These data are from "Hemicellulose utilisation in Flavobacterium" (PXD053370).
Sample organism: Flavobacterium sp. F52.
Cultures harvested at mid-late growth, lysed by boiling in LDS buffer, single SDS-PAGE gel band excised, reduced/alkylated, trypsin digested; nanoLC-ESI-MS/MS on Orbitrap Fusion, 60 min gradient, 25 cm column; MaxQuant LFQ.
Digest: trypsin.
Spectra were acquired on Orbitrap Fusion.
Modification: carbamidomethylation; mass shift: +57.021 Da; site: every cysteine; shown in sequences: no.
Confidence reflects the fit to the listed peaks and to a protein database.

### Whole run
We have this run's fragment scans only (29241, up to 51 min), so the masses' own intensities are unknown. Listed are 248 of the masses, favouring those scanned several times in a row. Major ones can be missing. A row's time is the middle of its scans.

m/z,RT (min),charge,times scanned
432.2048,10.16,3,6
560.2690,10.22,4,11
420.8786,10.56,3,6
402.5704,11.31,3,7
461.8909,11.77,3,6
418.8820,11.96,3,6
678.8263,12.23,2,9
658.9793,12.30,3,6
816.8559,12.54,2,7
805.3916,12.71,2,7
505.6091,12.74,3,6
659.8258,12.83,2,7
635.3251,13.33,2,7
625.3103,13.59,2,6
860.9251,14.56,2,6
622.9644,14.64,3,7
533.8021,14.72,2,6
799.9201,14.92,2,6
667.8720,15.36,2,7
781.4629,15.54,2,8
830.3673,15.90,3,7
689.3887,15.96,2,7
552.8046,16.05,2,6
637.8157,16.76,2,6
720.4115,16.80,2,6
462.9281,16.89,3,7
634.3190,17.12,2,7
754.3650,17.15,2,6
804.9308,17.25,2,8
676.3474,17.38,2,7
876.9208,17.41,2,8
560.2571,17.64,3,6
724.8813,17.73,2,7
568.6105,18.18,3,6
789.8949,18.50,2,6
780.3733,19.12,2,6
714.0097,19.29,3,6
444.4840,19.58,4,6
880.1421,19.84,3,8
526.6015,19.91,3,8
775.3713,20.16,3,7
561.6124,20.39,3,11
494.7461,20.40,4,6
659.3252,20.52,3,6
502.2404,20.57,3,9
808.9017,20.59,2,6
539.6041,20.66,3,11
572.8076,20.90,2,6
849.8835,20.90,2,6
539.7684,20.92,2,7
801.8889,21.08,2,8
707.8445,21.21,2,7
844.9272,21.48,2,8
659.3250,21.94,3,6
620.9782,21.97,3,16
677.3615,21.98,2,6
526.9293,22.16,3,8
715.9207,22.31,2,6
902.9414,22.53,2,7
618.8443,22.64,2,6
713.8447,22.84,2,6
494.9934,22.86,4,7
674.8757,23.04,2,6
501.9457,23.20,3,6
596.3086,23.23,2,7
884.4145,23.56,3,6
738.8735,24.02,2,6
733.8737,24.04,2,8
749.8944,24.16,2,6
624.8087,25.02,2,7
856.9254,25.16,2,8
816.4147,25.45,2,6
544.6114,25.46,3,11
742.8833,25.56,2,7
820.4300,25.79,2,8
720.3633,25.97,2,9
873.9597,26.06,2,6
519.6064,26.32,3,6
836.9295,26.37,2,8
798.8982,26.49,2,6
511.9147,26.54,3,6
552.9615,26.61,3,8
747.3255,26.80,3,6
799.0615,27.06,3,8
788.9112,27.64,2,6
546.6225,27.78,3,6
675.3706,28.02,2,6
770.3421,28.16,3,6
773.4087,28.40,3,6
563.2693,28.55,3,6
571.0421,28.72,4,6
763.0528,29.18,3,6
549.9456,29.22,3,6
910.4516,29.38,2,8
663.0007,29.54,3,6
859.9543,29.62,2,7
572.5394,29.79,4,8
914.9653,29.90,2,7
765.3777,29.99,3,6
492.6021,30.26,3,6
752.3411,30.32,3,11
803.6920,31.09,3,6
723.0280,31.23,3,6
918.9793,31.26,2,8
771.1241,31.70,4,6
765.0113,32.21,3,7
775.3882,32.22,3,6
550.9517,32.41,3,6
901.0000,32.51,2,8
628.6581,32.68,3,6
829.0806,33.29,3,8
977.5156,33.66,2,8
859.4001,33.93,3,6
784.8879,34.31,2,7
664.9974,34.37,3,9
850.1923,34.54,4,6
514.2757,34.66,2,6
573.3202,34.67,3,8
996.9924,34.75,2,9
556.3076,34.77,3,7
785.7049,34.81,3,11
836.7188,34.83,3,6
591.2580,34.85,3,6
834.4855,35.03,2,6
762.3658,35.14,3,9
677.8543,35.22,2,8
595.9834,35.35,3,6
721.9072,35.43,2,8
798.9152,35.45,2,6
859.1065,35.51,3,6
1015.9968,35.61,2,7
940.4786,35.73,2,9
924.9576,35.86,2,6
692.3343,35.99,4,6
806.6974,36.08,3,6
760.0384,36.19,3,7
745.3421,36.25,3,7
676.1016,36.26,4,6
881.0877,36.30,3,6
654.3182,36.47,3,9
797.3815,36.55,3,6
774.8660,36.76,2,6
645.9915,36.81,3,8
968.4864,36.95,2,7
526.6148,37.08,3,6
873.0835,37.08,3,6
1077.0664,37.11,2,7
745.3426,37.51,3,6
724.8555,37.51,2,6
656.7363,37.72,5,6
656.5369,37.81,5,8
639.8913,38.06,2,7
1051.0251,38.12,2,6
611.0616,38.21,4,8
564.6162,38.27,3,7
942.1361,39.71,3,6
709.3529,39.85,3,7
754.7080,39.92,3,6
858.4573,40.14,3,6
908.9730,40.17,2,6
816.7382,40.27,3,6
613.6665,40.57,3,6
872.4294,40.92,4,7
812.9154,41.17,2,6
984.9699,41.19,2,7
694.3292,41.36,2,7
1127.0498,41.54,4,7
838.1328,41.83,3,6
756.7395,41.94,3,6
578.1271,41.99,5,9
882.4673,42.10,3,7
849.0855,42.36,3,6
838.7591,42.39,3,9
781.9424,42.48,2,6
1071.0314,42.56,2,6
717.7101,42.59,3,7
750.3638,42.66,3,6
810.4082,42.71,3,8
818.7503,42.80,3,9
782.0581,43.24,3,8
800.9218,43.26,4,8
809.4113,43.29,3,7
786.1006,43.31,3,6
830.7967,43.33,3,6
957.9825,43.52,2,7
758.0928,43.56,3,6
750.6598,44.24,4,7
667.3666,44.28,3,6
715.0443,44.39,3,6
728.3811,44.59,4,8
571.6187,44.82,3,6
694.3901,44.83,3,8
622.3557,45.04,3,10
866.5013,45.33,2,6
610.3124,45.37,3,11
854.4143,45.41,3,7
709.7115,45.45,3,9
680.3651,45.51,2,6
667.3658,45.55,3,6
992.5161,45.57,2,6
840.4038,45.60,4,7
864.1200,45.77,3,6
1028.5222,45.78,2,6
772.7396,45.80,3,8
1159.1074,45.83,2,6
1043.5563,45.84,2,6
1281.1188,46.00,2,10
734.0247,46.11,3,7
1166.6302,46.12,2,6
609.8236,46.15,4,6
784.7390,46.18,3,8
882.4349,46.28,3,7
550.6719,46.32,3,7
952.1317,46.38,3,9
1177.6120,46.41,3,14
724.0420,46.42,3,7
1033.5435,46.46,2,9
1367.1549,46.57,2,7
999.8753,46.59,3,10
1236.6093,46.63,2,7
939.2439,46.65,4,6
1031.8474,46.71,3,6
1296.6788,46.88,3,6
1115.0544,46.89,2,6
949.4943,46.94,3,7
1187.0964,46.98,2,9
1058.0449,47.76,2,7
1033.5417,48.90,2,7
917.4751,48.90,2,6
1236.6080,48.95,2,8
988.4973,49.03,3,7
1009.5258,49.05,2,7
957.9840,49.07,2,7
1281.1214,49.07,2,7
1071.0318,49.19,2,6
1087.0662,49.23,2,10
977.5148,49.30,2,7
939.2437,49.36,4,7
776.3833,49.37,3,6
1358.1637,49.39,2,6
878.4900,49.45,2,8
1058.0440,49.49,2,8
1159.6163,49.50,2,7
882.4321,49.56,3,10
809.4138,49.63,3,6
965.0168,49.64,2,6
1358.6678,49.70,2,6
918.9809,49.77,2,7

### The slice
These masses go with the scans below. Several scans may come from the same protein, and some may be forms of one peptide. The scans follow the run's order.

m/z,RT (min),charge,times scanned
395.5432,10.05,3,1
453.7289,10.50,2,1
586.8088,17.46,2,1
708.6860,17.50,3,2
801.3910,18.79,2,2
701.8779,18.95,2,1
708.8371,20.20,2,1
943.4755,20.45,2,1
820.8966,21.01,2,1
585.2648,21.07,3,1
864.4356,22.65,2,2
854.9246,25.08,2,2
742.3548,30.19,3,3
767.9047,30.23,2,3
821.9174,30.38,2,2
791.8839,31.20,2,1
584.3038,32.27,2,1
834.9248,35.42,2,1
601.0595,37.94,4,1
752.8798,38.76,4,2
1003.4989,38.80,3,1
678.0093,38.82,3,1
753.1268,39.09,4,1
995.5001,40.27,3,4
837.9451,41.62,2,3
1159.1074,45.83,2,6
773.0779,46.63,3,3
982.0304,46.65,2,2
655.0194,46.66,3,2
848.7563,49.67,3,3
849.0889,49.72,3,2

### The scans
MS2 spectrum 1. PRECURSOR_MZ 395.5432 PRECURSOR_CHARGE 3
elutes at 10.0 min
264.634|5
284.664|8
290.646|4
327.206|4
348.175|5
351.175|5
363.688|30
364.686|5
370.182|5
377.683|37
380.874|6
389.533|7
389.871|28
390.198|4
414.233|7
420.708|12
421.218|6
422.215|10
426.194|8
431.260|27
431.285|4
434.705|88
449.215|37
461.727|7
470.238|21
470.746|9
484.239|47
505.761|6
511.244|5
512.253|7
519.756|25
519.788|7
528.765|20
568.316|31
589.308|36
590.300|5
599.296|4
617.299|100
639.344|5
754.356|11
Putative peptide: ERYPAHNVAK
Confidence: secure
Ions assigned: 264.63 b4-H2O^2+ | 284.66 y5^2+ | 351.18 internal HNV | 377.68 b6^2+ | 389.53 precursor-H2O^3+ | 389.87 precursor-NH3^3+ | 414.23 y4-NH3 | 421.22 a3 | 422.22 internal AHNV | 426.19 b7-NH3^2+ | 431.26 y4 | 434.71 b7^2+ | 449.22 b3 | 484.24 b8^2+ | 511.24 b9-NH3^2+ | 519.76 b9^2+ | 568.32 y5 | 589.31 a5 | 590.30 internal PAHNVA | 599.30 b5-H2O | 617.30 b5 | 754.36 b6

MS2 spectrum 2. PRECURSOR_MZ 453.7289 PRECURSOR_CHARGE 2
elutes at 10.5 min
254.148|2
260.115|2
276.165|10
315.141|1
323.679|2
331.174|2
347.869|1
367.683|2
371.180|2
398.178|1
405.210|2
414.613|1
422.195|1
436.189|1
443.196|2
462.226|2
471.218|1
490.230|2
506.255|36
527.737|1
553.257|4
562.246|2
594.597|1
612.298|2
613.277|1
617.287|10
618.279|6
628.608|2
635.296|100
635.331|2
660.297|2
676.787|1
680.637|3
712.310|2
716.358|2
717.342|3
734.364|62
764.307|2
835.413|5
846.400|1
Putative peptide: ATVETETR
Confidence: secure
Ions assigned: 254.15 b3-H2O | 276.17 y2 | 367.68 y6^2+ | 405.21 y3 | 506.26 y4 | 613.28 b6-H2O | 617.29 y5-H2O | 635.30 y5 | 716.36 y6-H2O | 717.34 y6-NH3 | 734.36 y6 | 835.41 y7

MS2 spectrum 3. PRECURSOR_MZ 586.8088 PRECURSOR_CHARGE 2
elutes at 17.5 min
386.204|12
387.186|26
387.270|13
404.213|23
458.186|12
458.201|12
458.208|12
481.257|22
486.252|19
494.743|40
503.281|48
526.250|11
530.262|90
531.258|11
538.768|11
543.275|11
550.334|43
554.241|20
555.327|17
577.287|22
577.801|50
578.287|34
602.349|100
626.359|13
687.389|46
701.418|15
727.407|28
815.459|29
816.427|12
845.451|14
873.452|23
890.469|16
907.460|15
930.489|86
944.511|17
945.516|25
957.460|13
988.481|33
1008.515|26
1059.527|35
Putative peptide: LEDNVVVQEK
Confidence: secure
Ions assigned: 386.20 y3-H2O | 387.19 y3-NH3 | 404.21 y3 | 458.19 internal EDNV | 486.25 y4-NH3 | 503.28 y4 | 530.26 y9^2+ | 554.24 b5-NH3 | 577.80 precursor-H2O^2+ | 602.35 y5 | 701.42 y6 | 815.46 y7 | 930.49 y8 | 1059.53 y9

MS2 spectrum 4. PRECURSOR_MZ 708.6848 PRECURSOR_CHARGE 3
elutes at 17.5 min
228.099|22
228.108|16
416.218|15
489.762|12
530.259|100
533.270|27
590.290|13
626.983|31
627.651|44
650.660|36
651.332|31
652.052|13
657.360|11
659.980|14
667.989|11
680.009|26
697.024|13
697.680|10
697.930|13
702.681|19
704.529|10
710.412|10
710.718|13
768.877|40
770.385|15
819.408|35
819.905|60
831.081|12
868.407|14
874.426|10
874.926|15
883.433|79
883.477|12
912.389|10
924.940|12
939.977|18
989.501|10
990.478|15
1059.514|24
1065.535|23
Putative peptide: SSAIQTSRPHPGLCQDLEK
Confidence: probable
Ions assigned: 228.10 b3-H2O | 416.22 b8^2+ | 530.26 y9^2+ | 533.27 b10^2+ | 626.98 y16^3+ | 650.66 y17^3+ | 702.68 precursor-H2O^3+ | 768.88 y13^2+ | 819.41 y14^2+ | 819.91 y14^2+ 13C | 868.41 b16^2+ | 874.43 y15-H2O^2+ | 874.93 y15-NH3^2+ | 883.43 y15^2+ | 924.94 b17^2+ | 939.98 y16^2+ | 1059.51 y9 | 1065.54 b10

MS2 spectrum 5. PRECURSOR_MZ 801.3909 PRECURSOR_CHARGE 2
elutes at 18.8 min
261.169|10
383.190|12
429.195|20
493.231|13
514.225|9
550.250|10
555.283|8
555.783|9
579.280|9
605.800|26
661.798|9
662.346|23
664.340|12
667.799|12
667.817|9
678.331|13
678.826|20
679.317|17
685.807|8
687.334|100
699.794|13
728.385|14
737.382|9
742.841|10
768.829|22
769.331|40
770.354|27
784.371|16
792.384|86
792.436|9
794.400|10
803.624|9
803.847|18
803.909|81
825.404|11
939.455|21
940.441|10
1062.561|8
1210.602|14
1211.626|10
Putative peptide: EVYTGLNYGTDKNK
Confidence: secure
Ions assigned: 493.23 b4 | 550.25 b5 | 555.28 y10^2+ | 555.78 y10^2+ 13C | 605.80 y11^2+ | 662.35 y6 | 678.33 y12-H2O^2+ | 678.83 y12-NH3^2+ | 687.33 y12^2+ | 792.38 precursor-H2O^2+ | 825.40 y7 | 939.46 y8 | 940.44 b8 | 1210.60 y11

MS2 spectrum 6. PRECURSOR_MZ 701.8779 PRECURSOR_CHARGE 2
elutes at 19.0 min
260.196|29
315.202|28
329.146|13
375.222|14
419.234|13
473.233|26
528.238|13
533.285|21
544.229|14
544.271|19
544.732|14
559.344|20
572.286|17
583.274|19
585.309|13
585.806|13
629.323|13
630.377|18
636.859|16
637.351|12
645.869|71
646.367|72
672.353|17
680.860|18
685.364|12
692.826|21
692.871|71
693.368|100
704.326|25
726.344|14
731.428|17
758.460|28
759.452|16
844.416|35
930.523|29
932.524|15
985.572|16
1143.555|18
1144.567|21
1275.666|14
Putative peptide: KSQEAQTALADLK
Confidence: secure
Ions assigned: 260.20 y2 | 329.15 internal QEA | 375.22 y3 | 473.23 b4 | 544.27 b5 | 559.34 y5 | 572.29 b11^2+ | 585.31 y11-H2O^2+ | 585.81 y11-NH3^2+ | 629.32 y12-NH3^2+ | 630.38 y6 | 692.87 precursor-H2O^2+ | 693.37 precursor-NH3^2+ | 731.43 y7 | 844.42 b8 | 930.52 y9 | 1143.56 b11 | 1144.57 b11 13C

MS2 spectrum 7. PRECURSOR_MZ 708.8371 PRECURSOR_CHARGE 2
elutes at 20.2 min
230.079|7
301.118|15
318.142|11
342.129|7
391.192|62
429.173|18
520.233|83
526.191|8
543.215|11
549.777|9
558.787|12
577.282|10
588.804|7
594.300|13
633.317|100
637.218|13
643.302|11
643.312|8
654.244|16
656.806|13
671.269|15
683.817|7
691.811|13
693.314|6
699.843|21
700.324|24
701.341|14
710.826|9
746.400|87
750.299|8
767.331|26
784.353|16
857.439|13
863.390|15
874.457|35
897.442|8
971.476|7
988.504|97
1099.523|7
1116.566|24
Putative peptide: DNAQNQLLESER
Confidence: secure
Ions assigned: 230.08 b2 | 301.12 b3 | 391.19 y3 | 429.17 b4 | 520.23 y4 | 526.19 b5-NH3 | 543.22 b5 | 549.78 y9-H2O^2+ | 558.79 y9^2+ | 594.30 y10^2+ | 633.32 y5 | 654.24 b6-NH3 | 671.27 b6 | 699.84 precursor-H2O^2+ | 700.32 precursor-NH3^2+ | 746.40 y6 | 767.33 b7-NH3 | 784.35 b7 | 857.44 y7-NH3 | 874.46 y7 | 897.44 b8 | 971.48 y8-NH3 | 988.50 y8 | 1099.52 y9-NH3 | 1116.57 y9

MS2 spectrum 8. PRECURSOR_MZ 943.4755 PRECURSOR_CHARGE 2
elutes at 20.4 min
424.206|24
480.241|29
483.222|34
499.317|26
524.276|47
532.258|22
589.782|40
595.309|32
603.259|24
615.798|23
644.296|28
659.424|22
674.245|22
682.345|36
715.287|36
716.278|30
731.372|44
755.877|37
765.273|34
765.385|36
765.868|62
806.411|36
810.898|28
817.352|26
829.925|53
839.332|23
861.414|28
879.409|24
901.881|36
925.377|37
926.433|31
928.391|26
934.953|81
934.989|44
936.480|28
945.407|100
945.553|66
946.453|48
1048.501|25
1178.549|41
Putative peptide: NIEAVHRDQDLAFTEK
Confidence: probable
Ions assigned: 524.28 y4 | 532.26 b9^2+ | 589.78 b10^2+ | 595.31 y5 | 765.39 y13^2+ | 829.93 y14^2+ | 861.41 b15-H2O^2+ | 934.95 precursor-NH3^2+ | 1048.50 y9-H2O | 1178.55 b10

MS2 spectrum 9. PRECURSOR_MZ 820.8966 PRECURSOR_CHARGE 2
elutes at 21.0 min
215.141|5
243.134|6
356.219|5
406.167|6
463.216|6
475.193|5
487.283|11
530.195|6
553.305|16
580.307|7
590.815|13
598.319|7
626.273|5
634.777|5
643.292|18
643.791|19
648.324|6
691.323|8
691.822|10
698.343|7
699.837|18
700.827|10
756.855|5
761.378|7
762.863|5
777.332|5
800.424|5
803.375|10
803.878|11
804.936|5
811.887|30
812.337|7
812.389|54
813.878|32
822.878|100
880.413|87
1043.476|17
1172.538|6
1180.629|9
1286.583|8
Putative peptide: ELINQYPDDYKSR
Confidence: probable
Ions assigned: 215.14 a2 | 243.13 b2 | 356.22 b3 | 553.31 y4 | 580.31 b5-H2O | 598.32 b5 | 634.78 y10-NH3^2+ | 643.29 y10^2+ | 643.79 y10^2+ 13C | 691.32 y11-NH3^2+ | 691.82 y11-NH3^2+ 13C | 699.84 y11^2+ | 761.38 b6 | 811.89 precursor-H2O^2+ | 812.39 precursor-NH3^2+ | 880.41 y7 | 1043.48 y8

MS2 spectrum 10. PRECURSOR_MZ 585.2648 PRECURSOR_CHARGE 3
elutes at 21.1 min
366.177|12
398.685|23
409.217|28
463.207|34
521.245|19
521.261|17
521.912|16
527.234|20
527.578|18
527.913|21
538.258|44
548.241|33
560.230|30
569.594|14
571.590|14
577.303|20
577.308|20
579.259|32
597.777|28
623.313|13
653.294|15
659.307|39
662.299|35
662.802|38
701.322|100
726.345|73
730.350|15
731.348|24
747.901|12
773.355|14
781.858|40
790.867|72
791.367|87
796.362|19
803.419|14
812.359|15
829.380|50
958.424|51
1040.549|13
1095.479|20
Putative peptide: [Acetyl]-MEKEVHEQYEYAR
Confidence: secure
Ions assigned: 366.18 internal EVH | 398.69 b6^2+ | 409.22 y3 | 463.21 b7^2+ | 527.23 b8^2+ | 527.58 y12^3+ | 527.91 y12^3+ 13C | 538.26 y4 | 548.24 y8^2+ | 560.23 b4 | 579.26 precursor-H2O^3+ | 597.78 y9^2+ | 653.29 y10-H2O^2+ | 659.31 b5 | 662.30 y10^2+ | 662.80 y10^2+ 13C | 701.32 y5 | 726.35 y11^2+ | 781.86 y12-H2O^2+ | 790.87 y12^2+ | 791.37 y12^2+ 13C | 796.36 b6 | 812.36 y6-NH3 | 829.38 y6 | 958.42 y7 | 1095.48 y8

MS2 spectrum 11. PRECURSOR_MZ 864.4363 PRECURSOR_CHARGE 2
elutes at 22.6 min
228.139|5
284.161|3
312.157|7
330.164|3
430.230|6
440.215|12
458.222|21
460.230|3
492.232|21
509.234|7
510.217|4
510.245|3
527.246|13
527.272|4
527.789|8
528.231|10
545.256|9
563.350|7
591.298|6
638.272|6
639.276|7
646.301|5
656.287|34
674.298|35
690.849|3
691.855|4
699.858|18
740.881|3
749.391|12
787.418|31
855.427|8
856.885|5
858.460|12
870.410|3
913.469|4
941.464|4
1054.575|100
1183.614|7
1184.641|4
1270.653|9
Putative peptide: ETVQSEPVAPVVSEEK
Confidence: secure
Ions assigned: 312.16 b3-H2O | 330.16 b3 | 430.23 a4 | 440.22 b4-H2O | 458.22 b4 | 492.23 y4 | 527.25 b5-H2O | 527.79 y10^2+ | 528.23 b5-NH3 | 545.26 b5 | 563.35 internal PVAPVV | 591.30 y5 | 646.30 a6 | 656.29 b6-H2O | 674.30 b6 | 690.85 y13-H2O^2+ | 699.86 y13^2+ | 740.88 y14-NH3^2+ | 749.39 y14^2+ | 787.42 y7 | 855.43 precursor-H2O^2+ | 858.46 y8 | 870.41 b8 | 941.46 b9 | 1054.58 y10 | 1183.61 y11 | 1270.65 y12

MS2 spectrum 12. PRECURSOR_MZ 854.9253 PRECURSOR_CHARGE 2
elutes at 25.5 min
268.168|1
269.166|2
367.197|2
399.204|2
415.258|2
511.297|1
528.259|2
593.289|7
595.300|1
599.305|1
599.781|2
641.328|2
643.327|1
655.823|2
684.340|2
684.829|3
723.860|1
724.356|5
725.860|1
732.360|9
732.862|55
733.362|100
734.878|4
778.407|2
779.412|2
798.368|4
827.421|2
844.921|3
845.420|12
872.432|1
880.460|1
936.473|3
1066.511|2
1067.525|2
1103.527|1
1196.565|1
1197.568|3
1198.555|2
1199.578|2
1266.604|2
Putative peptide: ITEVYTDSYFNTKK
Confidence: uncertain
Ions assigned: 798.37 y13^2+ | 1103.53 y9 | 1266.60 y10
Likely also present: EIPGIMEGTGKPEYGK/2 at m/z 853.42, with 367.20 y3 | 593.29 y5 | 641.33 b6 | 778.41 y7 | 936.47 y9 | 1196.57 y11

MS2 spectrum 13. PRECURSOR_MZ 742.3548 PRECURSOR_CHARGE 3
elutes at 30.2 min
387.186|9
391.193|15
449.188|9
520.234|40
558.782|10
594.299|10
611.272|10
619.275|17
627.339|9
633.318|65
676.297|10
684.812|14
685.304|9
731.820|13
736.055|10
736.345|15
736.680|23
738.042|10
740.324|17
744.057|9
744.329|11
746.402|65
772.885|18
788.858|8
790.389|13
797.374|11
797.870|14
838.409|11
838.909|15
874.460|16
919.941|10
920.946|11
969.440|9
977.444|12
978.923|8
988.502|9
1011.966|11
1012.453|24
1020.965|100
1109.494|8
Compared with scan 7, this peptide measures about 808.38 Da heavier. The peaks in common include scan 7's y3, y4, y5, y6, y7, y8, y9^2+ and y10^2+. Moved by the same mass: that scan's b3 to 1109.49 (b10 here).
Putative peptide: AISDYMKDNAQNQLLESER
Confidence: secure
Ions assigned: 387.19 b4 | 391.19 y3 | 520.23 y4 | 558.78 y9^2+ | 594.30 y10^2+ | 619.28 b11^2+ | 633.32 y5 | 676.30 b12^2+ | 731.82 b13-NH3^2+ | 736.35 precursor-H2O^3+ | 736.68 precursor-NH3^3+ | 740.32 b13^2+ | 746.40 y6 | 772.89 y13^2+ | 838.41 y14^2+ | 838.91 y14^2+ 13C | 874.46 y7 | 919.94 y15^2+ | 977.44 y16^2+ | 988.50 y8 | 1011.97 y17-H2O^2+ | 1012.45 y17-NH3^2+ | 1020.97 y17^2+ | 1109.49 b10

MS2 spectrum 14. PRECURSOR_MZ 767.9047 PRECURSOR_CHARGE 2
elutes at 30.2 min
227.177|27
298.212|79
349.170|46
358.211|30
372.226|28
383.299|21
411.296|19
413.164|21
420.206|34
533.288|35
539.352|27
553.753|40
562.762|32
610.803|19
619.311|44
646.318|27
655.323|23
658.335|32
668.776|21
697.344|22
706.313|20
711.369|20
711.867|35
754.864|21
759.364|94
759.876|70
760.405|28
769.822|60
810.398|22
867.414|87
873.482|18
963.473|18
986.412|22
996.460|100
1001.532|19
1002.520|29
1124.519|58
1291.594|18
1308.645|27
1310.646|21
Putative peptide: IIALQEGNYIADSK
Confidence: secure
Ions assigned: 227.18 b2 | 298.21 b3 | 349.17 y3 | 383.30 a4 | 411.30 b4 | 420.21 y4 | 533.29 y5 | 539.35 b5 | 553.75 y10-H2O^2+ | 562.76 y10^2+ | 610.80 y11-NH3^2+ | 619.31 y11^2+ | 646.32 y12-NH3^2+ | 711.37 y13^2+ | 711.87 y13^2+ 13C | 810.40 y7 | 867.41 y8 | 996.46 y9 | 1002.52 b9 | 1124.52 y10 | 1291.59 y12-NH3 | 1308.65 y12

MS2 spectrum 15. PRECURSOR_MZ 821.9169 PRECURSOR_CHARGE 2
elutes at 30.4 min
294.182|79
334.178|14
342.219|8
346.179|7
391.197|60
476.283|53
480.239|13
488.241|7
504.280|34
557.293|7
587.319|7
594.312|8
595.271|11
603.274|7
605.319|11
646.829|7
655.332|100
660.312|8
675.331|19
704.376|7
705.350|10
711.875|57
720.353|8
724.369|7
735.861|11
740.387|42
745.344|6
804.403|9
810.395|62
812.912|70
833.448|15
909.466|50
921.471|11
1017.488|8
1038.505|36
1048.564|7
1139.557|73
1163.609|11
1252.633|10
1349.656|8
Putative peptide: YGIGLTEVSKDADFK
Confidence: secure
Ions assigned: 294.18 y2 | 334.18 b3 | 391.20 b4 | 476.28 a5 | 480.24 y4 | 504.28 b5 | 587.32 b6-H2O | 595.27 y5 | 646.83 y12-NH3^2+ | 655.33 y12^2+ | 675.33 b13^2+ | 705.35 y6-H2O | 711.88 y13^2+ | 740.39 y14^2+ | 810.40 y7 | 812.91 precursor-H2O^2+ | 833.45 b8 | 909.47 y8 | 1038.51 y9 | 1048.56 b10 | 1139.56 y10 | 1252.63 y11 | 1349.66 b13

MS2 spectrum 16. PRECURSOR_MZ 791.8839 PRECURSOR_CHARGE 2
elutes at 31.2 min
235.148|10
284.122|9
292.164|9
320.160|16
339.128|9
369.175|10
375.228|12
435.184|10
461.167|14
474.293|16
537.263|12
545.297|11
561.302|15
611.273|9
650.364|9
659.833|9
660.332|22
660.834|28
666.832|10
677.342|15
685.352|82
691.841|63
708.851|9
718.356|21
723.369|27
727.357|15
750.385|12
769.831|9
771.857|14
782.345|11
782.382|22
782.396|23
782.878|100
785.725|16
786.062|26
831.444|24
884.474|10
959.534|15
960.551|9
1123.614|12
Putative peptide: EAMEYKIDEVLDK
Confidence: secure
Ions assigned: 375.23 y3 | 461.17 b4 | 474.29 y4 | 691.84 y11^2+ | 718.36 y6 | 727.36 y12^2+ | 782.88 precursor-H2O^2+ | 831.44 y7 | 959.53 y8

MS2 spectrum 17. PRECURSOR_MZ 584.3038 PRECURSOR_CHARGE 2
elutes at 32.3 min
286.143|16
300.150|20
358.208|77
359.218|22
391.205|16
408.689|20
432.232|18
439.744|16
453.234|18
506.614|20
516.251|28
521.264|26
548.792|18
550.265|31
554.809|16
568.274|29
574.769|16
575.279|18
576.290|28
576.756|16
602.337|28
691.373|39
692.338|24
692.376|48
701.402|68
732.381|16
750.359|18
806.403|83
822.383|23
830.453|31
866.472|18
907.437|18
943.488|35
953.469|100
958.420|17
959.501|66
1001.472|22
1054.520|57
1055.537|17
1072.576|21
Putative peptide: ITFDGLYPNK
Confidence: secure
Ions assigned: 358.21 y3 | 516.25 b5-H2O | 521.26 y4 | 691.37 y6 | 806.40 y7 | 953.47 y8 | 1054.52 y9

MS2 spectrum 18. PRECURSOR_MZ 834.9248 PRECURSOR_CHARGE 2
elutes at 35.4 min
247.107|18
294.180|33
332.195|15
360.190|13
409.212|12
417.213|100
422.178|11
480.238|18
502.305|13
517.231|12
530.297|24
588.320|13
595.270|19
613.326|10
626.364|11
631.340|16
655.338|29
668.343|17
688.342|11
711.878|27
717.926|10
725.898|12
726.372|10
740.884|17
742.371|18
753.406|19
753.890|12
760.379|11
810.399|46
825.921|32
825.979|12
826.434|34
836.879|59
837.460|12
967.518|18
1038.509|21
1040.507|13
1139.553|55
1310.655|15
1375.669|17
Compared with scan 15, this peptide measures about 26.02 Da heavier. Shared peaks include scan 15's y2, y4, y5, y7, y9, y10, y12^2+ and y13^2+. Moved by the same mass, divided by the ion's charge: that scan's b3 to 360.19, b4 to 417.21, b5 to 530.30, b13 to 1375.67, b13^2+ to 688.34.
Putative peptide: [Delta:H(2)C(2)]-YGIGLTEVSKDADFK
Confidence: probable
Ions assigned: 247.11 b2 | 294.18 y2 | 332.20 a3 | 360.19 b3 | 409.21 y3 | 417.21 b4 | 480.24 y4 | 502.31 a5 | 530.30 b5 | 595.27 y5 | 613.33 b6-H2O | 631.34 b6 | 655.34 y12^2+ | 688.34 b13^2+ | 711.88 y13^2+ | 742.37 b7-H2O | 760.38 b7 | 810.40 y7 | 825.92 precursor-H2O^2+ | 1038.51 y9 | 1139.55 y10 | 1375.67 b13

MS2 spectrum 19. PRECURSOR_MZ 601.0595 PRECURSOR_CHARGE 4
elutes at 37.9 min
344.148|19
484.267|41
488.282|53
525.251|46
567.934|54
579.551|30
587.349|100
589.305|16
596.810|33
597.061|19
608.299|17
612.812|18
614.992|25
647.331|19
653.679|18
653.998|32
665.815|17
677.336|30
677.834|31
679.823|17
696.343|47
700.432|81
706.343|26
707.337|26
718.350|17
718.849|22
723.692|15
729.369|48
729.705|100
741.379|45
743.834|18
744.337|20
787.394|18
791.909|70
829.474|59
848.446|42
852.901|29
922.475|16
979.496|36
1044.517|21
Putative peptide: SKVEDFLTKEEEHEIVEAIR
Confidence: secure
Ions assigned: 488.28 y4 | 567.93 b14^3+ | 587.35 y5 | 589.31 b10^2+ | 596.81 precursor-NH3^4+ | 597.06 precursor-NH3^4+ 13C | 612.81 y10^2+ | 614.99 y15^3+ | 677.34 y11^2+ | 677.83 y11^2+ 13C | 696.34 y17^3+ | 700.43 y6 | 706.34 b6 | 718.35 b12^2+ | 718.85 b12^2+ 13C | 729.37 y18^3+ | 729.71 y18^3+ 13C | 741.38 y12^2+ | 791.91 y13^2+ | 829.47 y7 | 848.45 y14^2+ | 979.50 y16^2+

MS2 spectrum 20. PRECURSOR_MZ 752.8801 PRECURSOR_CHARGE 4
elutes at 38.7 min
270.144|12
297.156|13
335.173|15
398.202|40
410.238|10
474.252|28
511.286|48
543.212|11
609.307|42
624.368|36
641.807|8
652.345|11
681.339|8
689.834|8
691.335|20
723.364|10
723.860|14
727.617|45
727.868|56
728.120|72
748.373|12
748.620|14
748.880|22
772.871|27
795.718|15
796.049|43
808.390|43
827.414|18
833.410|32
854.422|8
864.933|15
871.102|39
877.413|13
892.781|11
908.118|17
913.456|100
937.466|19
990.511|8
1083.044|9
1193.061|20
Putative peptide: TPAQLISDNDKPLAYGYVDDRDILMGK
Confidence: secure
Ions assigned: 270.14 b3 | 297.16 internal PAQ | 335.17 y3 | 398.20 b4 | 410.24 internal PAQL | 474.25 y8^2+ | 511.29 b5 | 609.31 y16^3+ | 624.37 b6 | 691.34 y12^2+ | 727.62 y26^4+ | 727.87 y26^4+ 13C | 728.12 y26^4+ 13C2 | 748.37 precursor-H2O^4+ | 748.62 precursor-NH3^4+ | 772.87 y13^2+ | 795.72 y21^3+ | 808.39 y14^2+ | 833.41 y22^3+ | 854.42 b23^3+ | 864.93 y15^2+ | 871.10 y23^3+ | 913.46 y16^2+ | 937.47 y25^3+ | 1083.04 y19-H2O^2+ | 1193.06 y21^2+

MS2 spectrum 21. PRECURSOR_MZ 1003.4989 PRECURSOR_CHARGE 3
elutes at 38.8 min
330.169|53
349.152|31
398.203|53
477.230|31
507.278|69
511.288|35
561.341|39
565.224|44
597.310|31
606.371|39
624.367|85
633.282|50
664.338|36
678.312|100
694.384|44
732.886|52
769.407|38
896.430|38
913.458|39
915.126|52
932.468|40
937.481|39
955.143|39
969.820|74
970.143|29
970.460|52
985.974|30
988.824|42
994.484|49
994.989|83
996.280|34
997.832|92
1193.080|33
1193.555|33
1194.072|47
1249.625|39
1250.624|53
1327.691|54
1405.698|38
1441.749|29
The same neutral mass as scan 20, in a different charge state and at about the same time. Shared peaks include that scan's b4, b5, b6, y16^2+ and y21^2+.
Putative peptide: TPAQLISDNDKPLAYGYVDDRDILMGK
Confidence: probable
Ions assigned: 330.17 y6-NH3^2+ | 398.20 b4 | 511.29 b5 | 561.34 y5 | 624.37 b6 | 694.38 b7-NH3 | 732.89 b14^2+ | 913.46 y16^2+ | 969.82 y26^3+ | 997.83 precursor-NH3^3+ | 1193.08 y21^2+ | 1249.63 y22^2+ | 1405.70 y25^2+
Likely also present: ITDFSNPANIYYVTTASK/2 at m/z 1003.00, with 477.23 b4 | 507.28 y5 | 678.31 b6 | 769.41 y7 | 932.47 y8 | 1327.69 y12

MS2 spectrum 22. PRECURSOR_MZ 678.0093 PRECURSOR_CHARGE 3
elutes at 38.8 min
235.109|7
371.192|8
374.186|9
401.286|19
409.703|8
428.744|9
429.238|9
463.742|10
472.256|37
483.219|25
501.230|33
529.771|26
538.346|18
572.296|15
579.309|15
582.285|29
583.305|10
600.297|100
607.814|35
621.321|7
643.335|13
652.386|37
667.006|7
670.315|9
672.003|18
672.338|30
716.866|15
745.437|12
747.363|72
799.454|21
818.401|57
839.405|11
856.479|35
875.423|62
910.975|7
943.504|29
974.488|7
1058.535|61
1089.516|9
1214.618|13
Putative peptide: TLSSLGISPSDHVVVYDDK
Confidence: uncertain
Ions assigned: 371.19 b4-H2O | 672.00 precursor-H2O^3+ | 672.34 precursor-NH3^3+ | 856.48 b9 | 943.50 b10 | 974.49 y8 | 1058.54 b11 | 1089.52 y9

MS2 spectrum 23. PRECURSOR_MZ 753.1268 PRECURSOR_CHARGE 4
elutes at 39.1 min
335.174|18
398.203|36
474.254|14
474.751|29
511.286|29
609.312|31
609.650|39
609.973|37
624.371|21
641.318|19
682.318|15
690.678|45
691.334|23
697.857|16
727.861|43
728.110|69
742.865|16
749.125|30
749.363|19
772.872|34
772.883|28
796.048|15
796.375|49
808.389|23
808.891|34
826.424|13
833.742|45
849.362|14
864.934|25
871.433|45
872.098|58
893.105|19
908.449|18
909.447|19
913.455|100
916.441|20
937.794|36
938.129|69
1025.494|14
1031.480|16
Relative to scan 20, this peptide measures about 0.99 Da heavier. The peaks in common include that scan's y3, y8^2+, y12^2+, y13^2+, y14^2+, y15^2+, y16^2+ and y16^3+. Shifted by that mass, divided by the ion's charge: that scan's y21^3+ to 796.05, y22^3+ to 833.74, y23^3+ to 871.43, y25^3+ to 937.79, y26^4+ to 727.86.
Putative peptide: TPAQLISDN[Deamidated]DKPLAYGYVDDRDILMGK
Confidence: favoured
Could also be: TPAQLISDNDKPLAYGYVDDRDILMGK with an M+1 precursor (outside chance)
The 1 Da shift has two readings: isotope or deamidation.
Ions assigned, taking the likeliest candidate: 335.17 y3 | 398.20 b4 | 474.25 y8^2+ | 511.29 b5 | 609.31 y16^3+ | 609.65 y16^3+ 13C | 624.37 b6 | 641.32 b12^2+ | 691.33 y12^2+ | 697.86 b13^2+ | 727.86 y26^4+ | 728.11 y26^4+ 13C | 772.87 y13^2+ | 796.05 y21^3+ | 808.39 y14^2+ | 808.89 y14^2+ 13C | 826.42 b8 | 833.74 y22^3+ | 864.93 y15^2+ | 871.43 y23^3+ | 913.46 y16^2+ | 916.44 b17-NH3^2+ | 937.79 y25^3+ | 938.13 y25^3+ 13C

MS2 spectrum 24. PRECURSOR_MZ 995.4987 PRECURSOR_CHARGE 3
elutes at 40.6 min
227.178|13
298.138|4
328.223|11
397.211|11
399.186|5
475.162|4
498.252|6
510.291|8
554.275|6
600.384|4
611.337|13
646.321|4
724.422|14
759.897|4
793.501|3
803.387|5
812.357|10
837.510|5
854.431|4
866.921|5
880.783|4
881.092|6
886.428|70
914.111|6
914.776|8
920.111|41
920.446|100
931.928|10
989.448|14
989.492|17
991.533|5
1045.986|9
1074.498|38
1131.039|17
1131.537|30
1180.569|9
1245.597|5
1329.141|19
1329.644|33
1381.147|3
Putative peptide: unassigned

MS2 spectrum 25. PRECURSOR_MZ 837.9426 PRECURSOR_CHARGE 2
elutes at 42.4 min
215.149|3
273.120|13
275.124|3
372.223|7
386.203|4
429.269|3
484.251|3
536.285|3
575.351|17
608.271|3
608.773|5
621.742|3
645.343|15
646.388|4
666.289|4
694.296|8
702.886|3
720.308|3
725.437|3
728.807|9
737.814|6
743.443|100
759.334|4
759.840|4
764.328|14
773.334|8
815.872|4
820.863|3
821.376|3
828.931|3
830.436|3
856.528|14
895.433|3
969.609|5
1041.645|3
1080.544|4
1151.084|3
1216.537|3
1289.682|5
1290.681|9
Putative peptide: NSALPISFDQILNSR
Confidence: uncertain
Ions assigned: 273.12 b3 | 386.20 b4 | 645.34 y11^2+ | 828.93 precursor-H2O^2+ | 830.44 b8 | 1289.68 y11
Likely also present: TLVFNHDSWDNGSAIIPAPAFLK/3 at m/z 838.43, with 575.35 y5 | 646.39 y6 | 743.44 y7 | 856.53 y8 | 969.61 y9

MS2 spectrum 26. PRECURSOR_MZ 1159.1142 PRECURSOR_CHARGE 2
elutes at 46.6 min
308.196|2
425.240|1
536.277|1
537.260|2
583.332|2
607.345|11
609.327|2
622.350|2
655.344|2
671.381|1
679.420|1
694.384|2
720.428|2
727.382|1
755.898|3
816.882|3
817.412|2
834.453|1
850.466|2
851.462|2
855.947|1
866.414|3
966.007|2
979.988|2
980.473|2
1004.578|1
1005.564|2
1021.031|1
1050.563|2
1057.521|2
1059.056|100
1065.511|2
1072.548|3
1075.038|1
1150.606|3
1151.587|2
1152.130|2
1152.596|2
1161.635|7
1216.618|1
Putative peptide: TVPPLNDLFNMAGLNLPSYLK
Confidence: probable
Ions assigned: 308.20 internal PPL | 607.35 y5 | 622.35 b6 | 720.43 y6 | 850.47 b8 | 1004.58 y9 | 1059.06 y19^2+ | 1150.61 precursor-NH3^2+

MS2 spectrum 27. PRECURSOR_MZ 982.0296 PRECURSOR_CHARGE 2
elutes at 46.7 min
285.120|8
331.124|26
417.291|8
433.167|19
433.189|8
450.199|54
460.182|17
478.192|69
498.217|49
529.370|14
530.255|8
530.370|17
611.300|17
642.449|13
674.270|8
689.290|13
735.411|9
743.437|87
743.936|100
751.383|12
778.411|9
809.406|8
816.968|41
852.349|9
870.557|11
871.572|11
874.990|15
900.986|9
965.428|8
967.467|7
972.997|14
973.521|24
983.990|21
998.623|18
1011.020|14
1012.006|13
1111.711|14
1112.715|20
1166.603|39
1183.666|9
Putative peptide: SGADFPNYIQDLIILGVK
Confidence: probable
Ions assigned: 331.12 b4 | 450.20 a5 | 460.18 b5-H2O | 478.19 b5 | 529.37 y5 | 642.45 y6 | 689.29 b7 | 743.44 y13^2+ | 743.94 y13^2+ 13C | 816.97 y14^2+ | 852.35 b8 | 870.56 y8 | 900.99 y16-H2O^2+ | 965.43 b9 | 973.52 precursor-NH3^2+ | 998.62 y9 | 1111.71 y10

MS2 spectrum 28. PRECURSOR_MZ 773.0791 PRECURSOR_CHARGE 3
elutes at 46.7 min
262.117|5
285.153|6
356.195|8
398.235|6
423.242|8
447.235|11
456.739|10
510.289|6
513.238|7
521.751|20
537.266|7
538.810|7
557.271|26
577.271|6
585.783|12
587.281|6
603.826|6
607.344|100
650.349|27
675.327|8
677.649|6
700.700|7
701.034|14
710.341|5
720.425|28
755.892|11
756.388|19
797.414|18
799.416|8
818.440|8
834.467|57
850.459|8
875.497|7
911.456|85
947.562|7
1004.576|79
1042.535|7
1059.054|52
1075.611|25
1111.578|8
Same neutral mass as scan 26, at another charge and at about the same time. Shared peaks include that scan's b8, y5, y6, y9 and y19^2+.
Putative peptide: TVPPLNDLFNMAGLNLPSYLK
Confidence: secure
Ions assigned: 262.12 internal FN | 285.15 internal GLN | 398.24 internal GLNL | 510.29 y4 | 537.27 internal PPLND | 603.83 y11^2+ | 607.34 y5 | 650.35 internal PPLNDL | 720.43 y6 | 834.47 y7 | 850.46 b8 | 947.56 y8 | 1004.58 y9 | 1059.05 y19^2+ | 1075.61 y10 | 1111.58 b10

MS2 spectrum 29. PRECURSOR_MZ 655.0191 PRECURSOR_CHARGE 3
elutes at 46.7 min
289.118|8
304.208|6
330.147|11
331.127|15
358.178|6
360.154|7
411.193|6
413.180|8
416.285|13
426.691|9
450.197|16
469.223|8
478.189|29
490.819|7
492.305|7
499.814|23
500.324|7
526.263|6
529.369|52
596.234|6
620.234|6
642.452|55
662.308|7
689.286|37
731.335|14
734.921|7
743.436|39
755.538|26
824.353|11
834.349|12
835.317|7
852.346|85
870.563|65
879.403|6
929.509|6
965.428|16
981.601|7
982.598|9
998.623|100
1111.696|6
Same neutral mass as scan 27, in a different charge state and at about the same time. Shared peaks include scan 27's b8, b9, y5, y6, y8, y9, y10 and y13^2+.
Putative peptide: SGADFPNYIQDLIILGVK
Confidence: secure
Ions assigned: 331.13 b4 | 360.15 internal DFP | 416.29 y4 | 450.20 a5 | 478.19 b5 | 499.81 y9^2+ | 529.37 y5 | 642.45 y6 | 689.29 b7 | 731.34 internal PNYIQD | 734.92 y13-NH3^2+ | 743.44 y13^2+ | 755.54 y7 | 824.35 a8 | 834.35 b8-H2O | 835.32 b8-NH3 | 852.35 b8 | 870.56 y8 | 929.51 y17-H2O^2+ | 965.43 b9 | 981.60 y9-NH3 | 998.62 y9 | 1111.70 y10

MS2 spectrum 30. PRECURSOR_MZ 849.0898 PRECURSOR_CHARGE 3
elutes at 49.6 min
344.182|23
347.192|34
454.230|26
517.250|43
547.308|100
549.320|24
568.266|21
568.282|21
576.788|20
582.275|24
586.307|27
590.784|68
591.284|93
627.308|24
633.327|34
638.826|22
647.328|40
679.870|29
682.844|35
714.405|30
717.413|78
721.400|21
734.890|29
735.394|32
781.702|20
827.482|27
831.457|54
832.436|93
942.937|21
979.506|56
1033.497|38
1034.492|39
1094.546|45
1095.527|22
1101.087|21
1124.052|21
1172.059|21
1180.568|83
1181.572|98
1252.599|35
Putative peptide: AINFSNKEEFLASDFN[Deamidated]GITVAEK
Confidence: probable
Ions assigned: 347.19 y3 | 517.25 b9^2+ | 547.31 y5 | 582.28 b10-NH3^2+ | 590.78 b10^2+ | 591.28 y11^2+ | 647.33 b11^2+ | 682.84 b12^2+ | 717.41 y7 | 832.44 y8 | 979.51 y9 | 1033.50 b9 | 1034.49 b9 13C | 1094.55 y10 | 1124.05 y20^2+ | 1172.06 y21-H2O^2+ | 1180.57 b10 | 1181.57 y11 | 1252.60 y12

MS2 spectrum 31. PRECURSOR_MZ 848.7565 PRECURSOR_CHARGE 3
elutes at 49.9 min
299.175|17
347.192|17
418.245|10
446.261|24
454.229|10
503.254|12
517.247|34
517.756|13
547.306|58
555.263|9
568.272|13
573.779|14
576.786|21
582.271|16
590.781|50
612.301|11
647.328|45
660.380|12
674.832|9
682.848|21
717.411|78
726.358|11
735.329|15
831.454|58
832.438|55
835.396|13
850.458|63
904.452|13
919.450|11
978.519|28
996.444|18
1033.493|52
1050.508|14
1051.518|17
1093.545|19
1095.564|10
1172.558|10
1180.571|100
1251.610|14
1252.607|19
Against scan 30, the neutral mass is about 1.00 Da lighter. The peaks in common include scan 30's b9^2+, b10, b10^2+, b11^2+, b12^2+, y3, y5 and y7. Moved by the same mass: scan 30's y8 to 831.45, y9 to 978.52, y10 to 1093.55, y12 to 1251.61.
Putative peptide: AINFSNKEEFLASDFNGITVAEK
Confidence: secure
Ions assigned: 299.18 b3 | 347.19 y3 | 446.26 y4 | 517.25 b9^2+ | 547.31 y5 | 582.27 b10-NH3^2+ | 590.78 b10^2+ | 647.33 b11^2+ | 660.38 y6 | 682.85 b12^2+ | 717.41 y7 | 726.36 b13^2+ | 831.45 y8 | 904.45 b8 | 978.52 y9 | 1033.49 b9 | 1093.55 y10 | 1180.57 b10 | 1251.61 y12 | 1252.61 y12 13C

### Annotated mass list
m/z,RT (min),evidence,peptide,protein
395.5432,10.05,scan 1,ERYPAHNVAK,Xaa-Pro aminopeptidase (A0ABY0LG73)
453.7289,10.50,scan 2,ATVETETR,Xaa-Pro aminopeptidase (A0ABY0LG73)
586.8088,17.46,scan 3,LEDNVVVQEK,Xaa-Pro aminopeptidase (A0ABY0LG73)
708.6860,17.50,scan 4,SSAIQTSRPHPGLCQDLEK,-
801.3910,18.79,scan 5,EVYTGLNYGTDKNK,pepC
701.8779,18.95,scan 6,KSQEAQTALADLK,-
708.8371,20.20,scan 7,DNAQNQLLESER,Gliding motility protein GldO (A0A1G5KDD9)
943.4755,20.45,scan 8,NIEAVHRDQDLAFTEK,-
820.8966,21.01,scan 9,ELINQYPDDYKSR,Gliding motility protein GldO (A0A1G5KDD9)
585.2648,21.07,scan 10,[Acetyl]-MEKEVHEQYEYAR,2TM domain-containing protein (A0AAC9D088)
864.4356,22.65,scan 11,ETVQSEPVAPVVSEEK,-
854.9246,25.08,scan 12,ITEVYTDSYFNTKK (uncertain),"Gliding motility protein GldO (A0A1G5KDD9), if the peptide is right"
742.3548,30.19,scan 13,AISDYMKDNAQNQLLESER,Gliding motility protein GldO (A0A1G5KDD9)
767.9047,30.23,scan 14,IIALQEGNYIADSK,-
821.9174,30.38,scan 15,YGIGLTEVSKDADFK,-
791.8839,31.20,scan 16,EAMEYKIDEVLDK,-
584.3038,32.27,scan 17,ITFDGLYPNK,-
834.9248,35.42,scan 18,[Delta:H(2)C(2)]-YGIGLTEVSKDADFK,-
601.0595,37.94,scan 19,SKVEDFLTKEEEHEIVEAIR,-
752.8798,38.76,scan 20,TPAQLISDNDKPLAYGYVDDRDILMGK,Gliding motility protein GldO (A0A1G5KDD9)
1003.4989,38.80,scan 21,TPAQLISDNDKPLAYGYVDDRDILMGK,Gliding motility protein GldO (A0A1G5KDD9)
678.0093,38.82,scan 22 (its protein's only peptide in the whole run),TLSSLGISPSDHVVVYDDK (uncertain),"sseA, if the peptide is right (rests on one peptide)"
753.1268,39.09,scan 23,TPAQLISDN[Deamidated]DKPLAYGYVDDRDILMGK (uncertain),Gliding motility protein GldO (A0A1G5KDD9)
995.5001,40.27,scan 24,not assigned,-
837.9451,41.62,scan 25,NSALPISFDQILNSR (uncertain),"Gliding motility protein GldO (A0A1G5KDD9), if the peptide is right"
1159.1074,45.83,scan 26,TVPPLNDLFNMAGLNLPSYLK,-
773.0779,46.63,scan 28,TVPPLNDLFNMAGLNLPSYLK,-
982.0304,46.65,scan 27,SGADFPNYIQDLIILGVK,-
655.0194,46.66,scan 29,SGADFPNYIQDLIILGVK,-
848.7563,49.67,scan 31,AINFSNKEEFLASDFNGITVAEK,-
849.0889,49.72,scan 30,AINFSNKEEFLASDFN[Deamidated]GITVAEK,-

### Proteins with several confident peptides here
- Scans 1, 2 and 3: 3 peptides of Xaa-Pro aminopeptidase (SAMN02927916_1183, A0ABY0LG73, Flavobacterium anhuiense). These scans cover residues 141-148, 158-167 and 398-407 of its 430 residues.
- Scans 7, 9, 13, 20, 21 and 23: 4 peptides of Gliding motility protein GldO (BB050_00766, A0A1G5KDD9, Flavobacterium anhuiense). These scans cover residues 38-64, 142-154 and 296-314 of its 329 residues. Scans 12 and 25 may belong here too.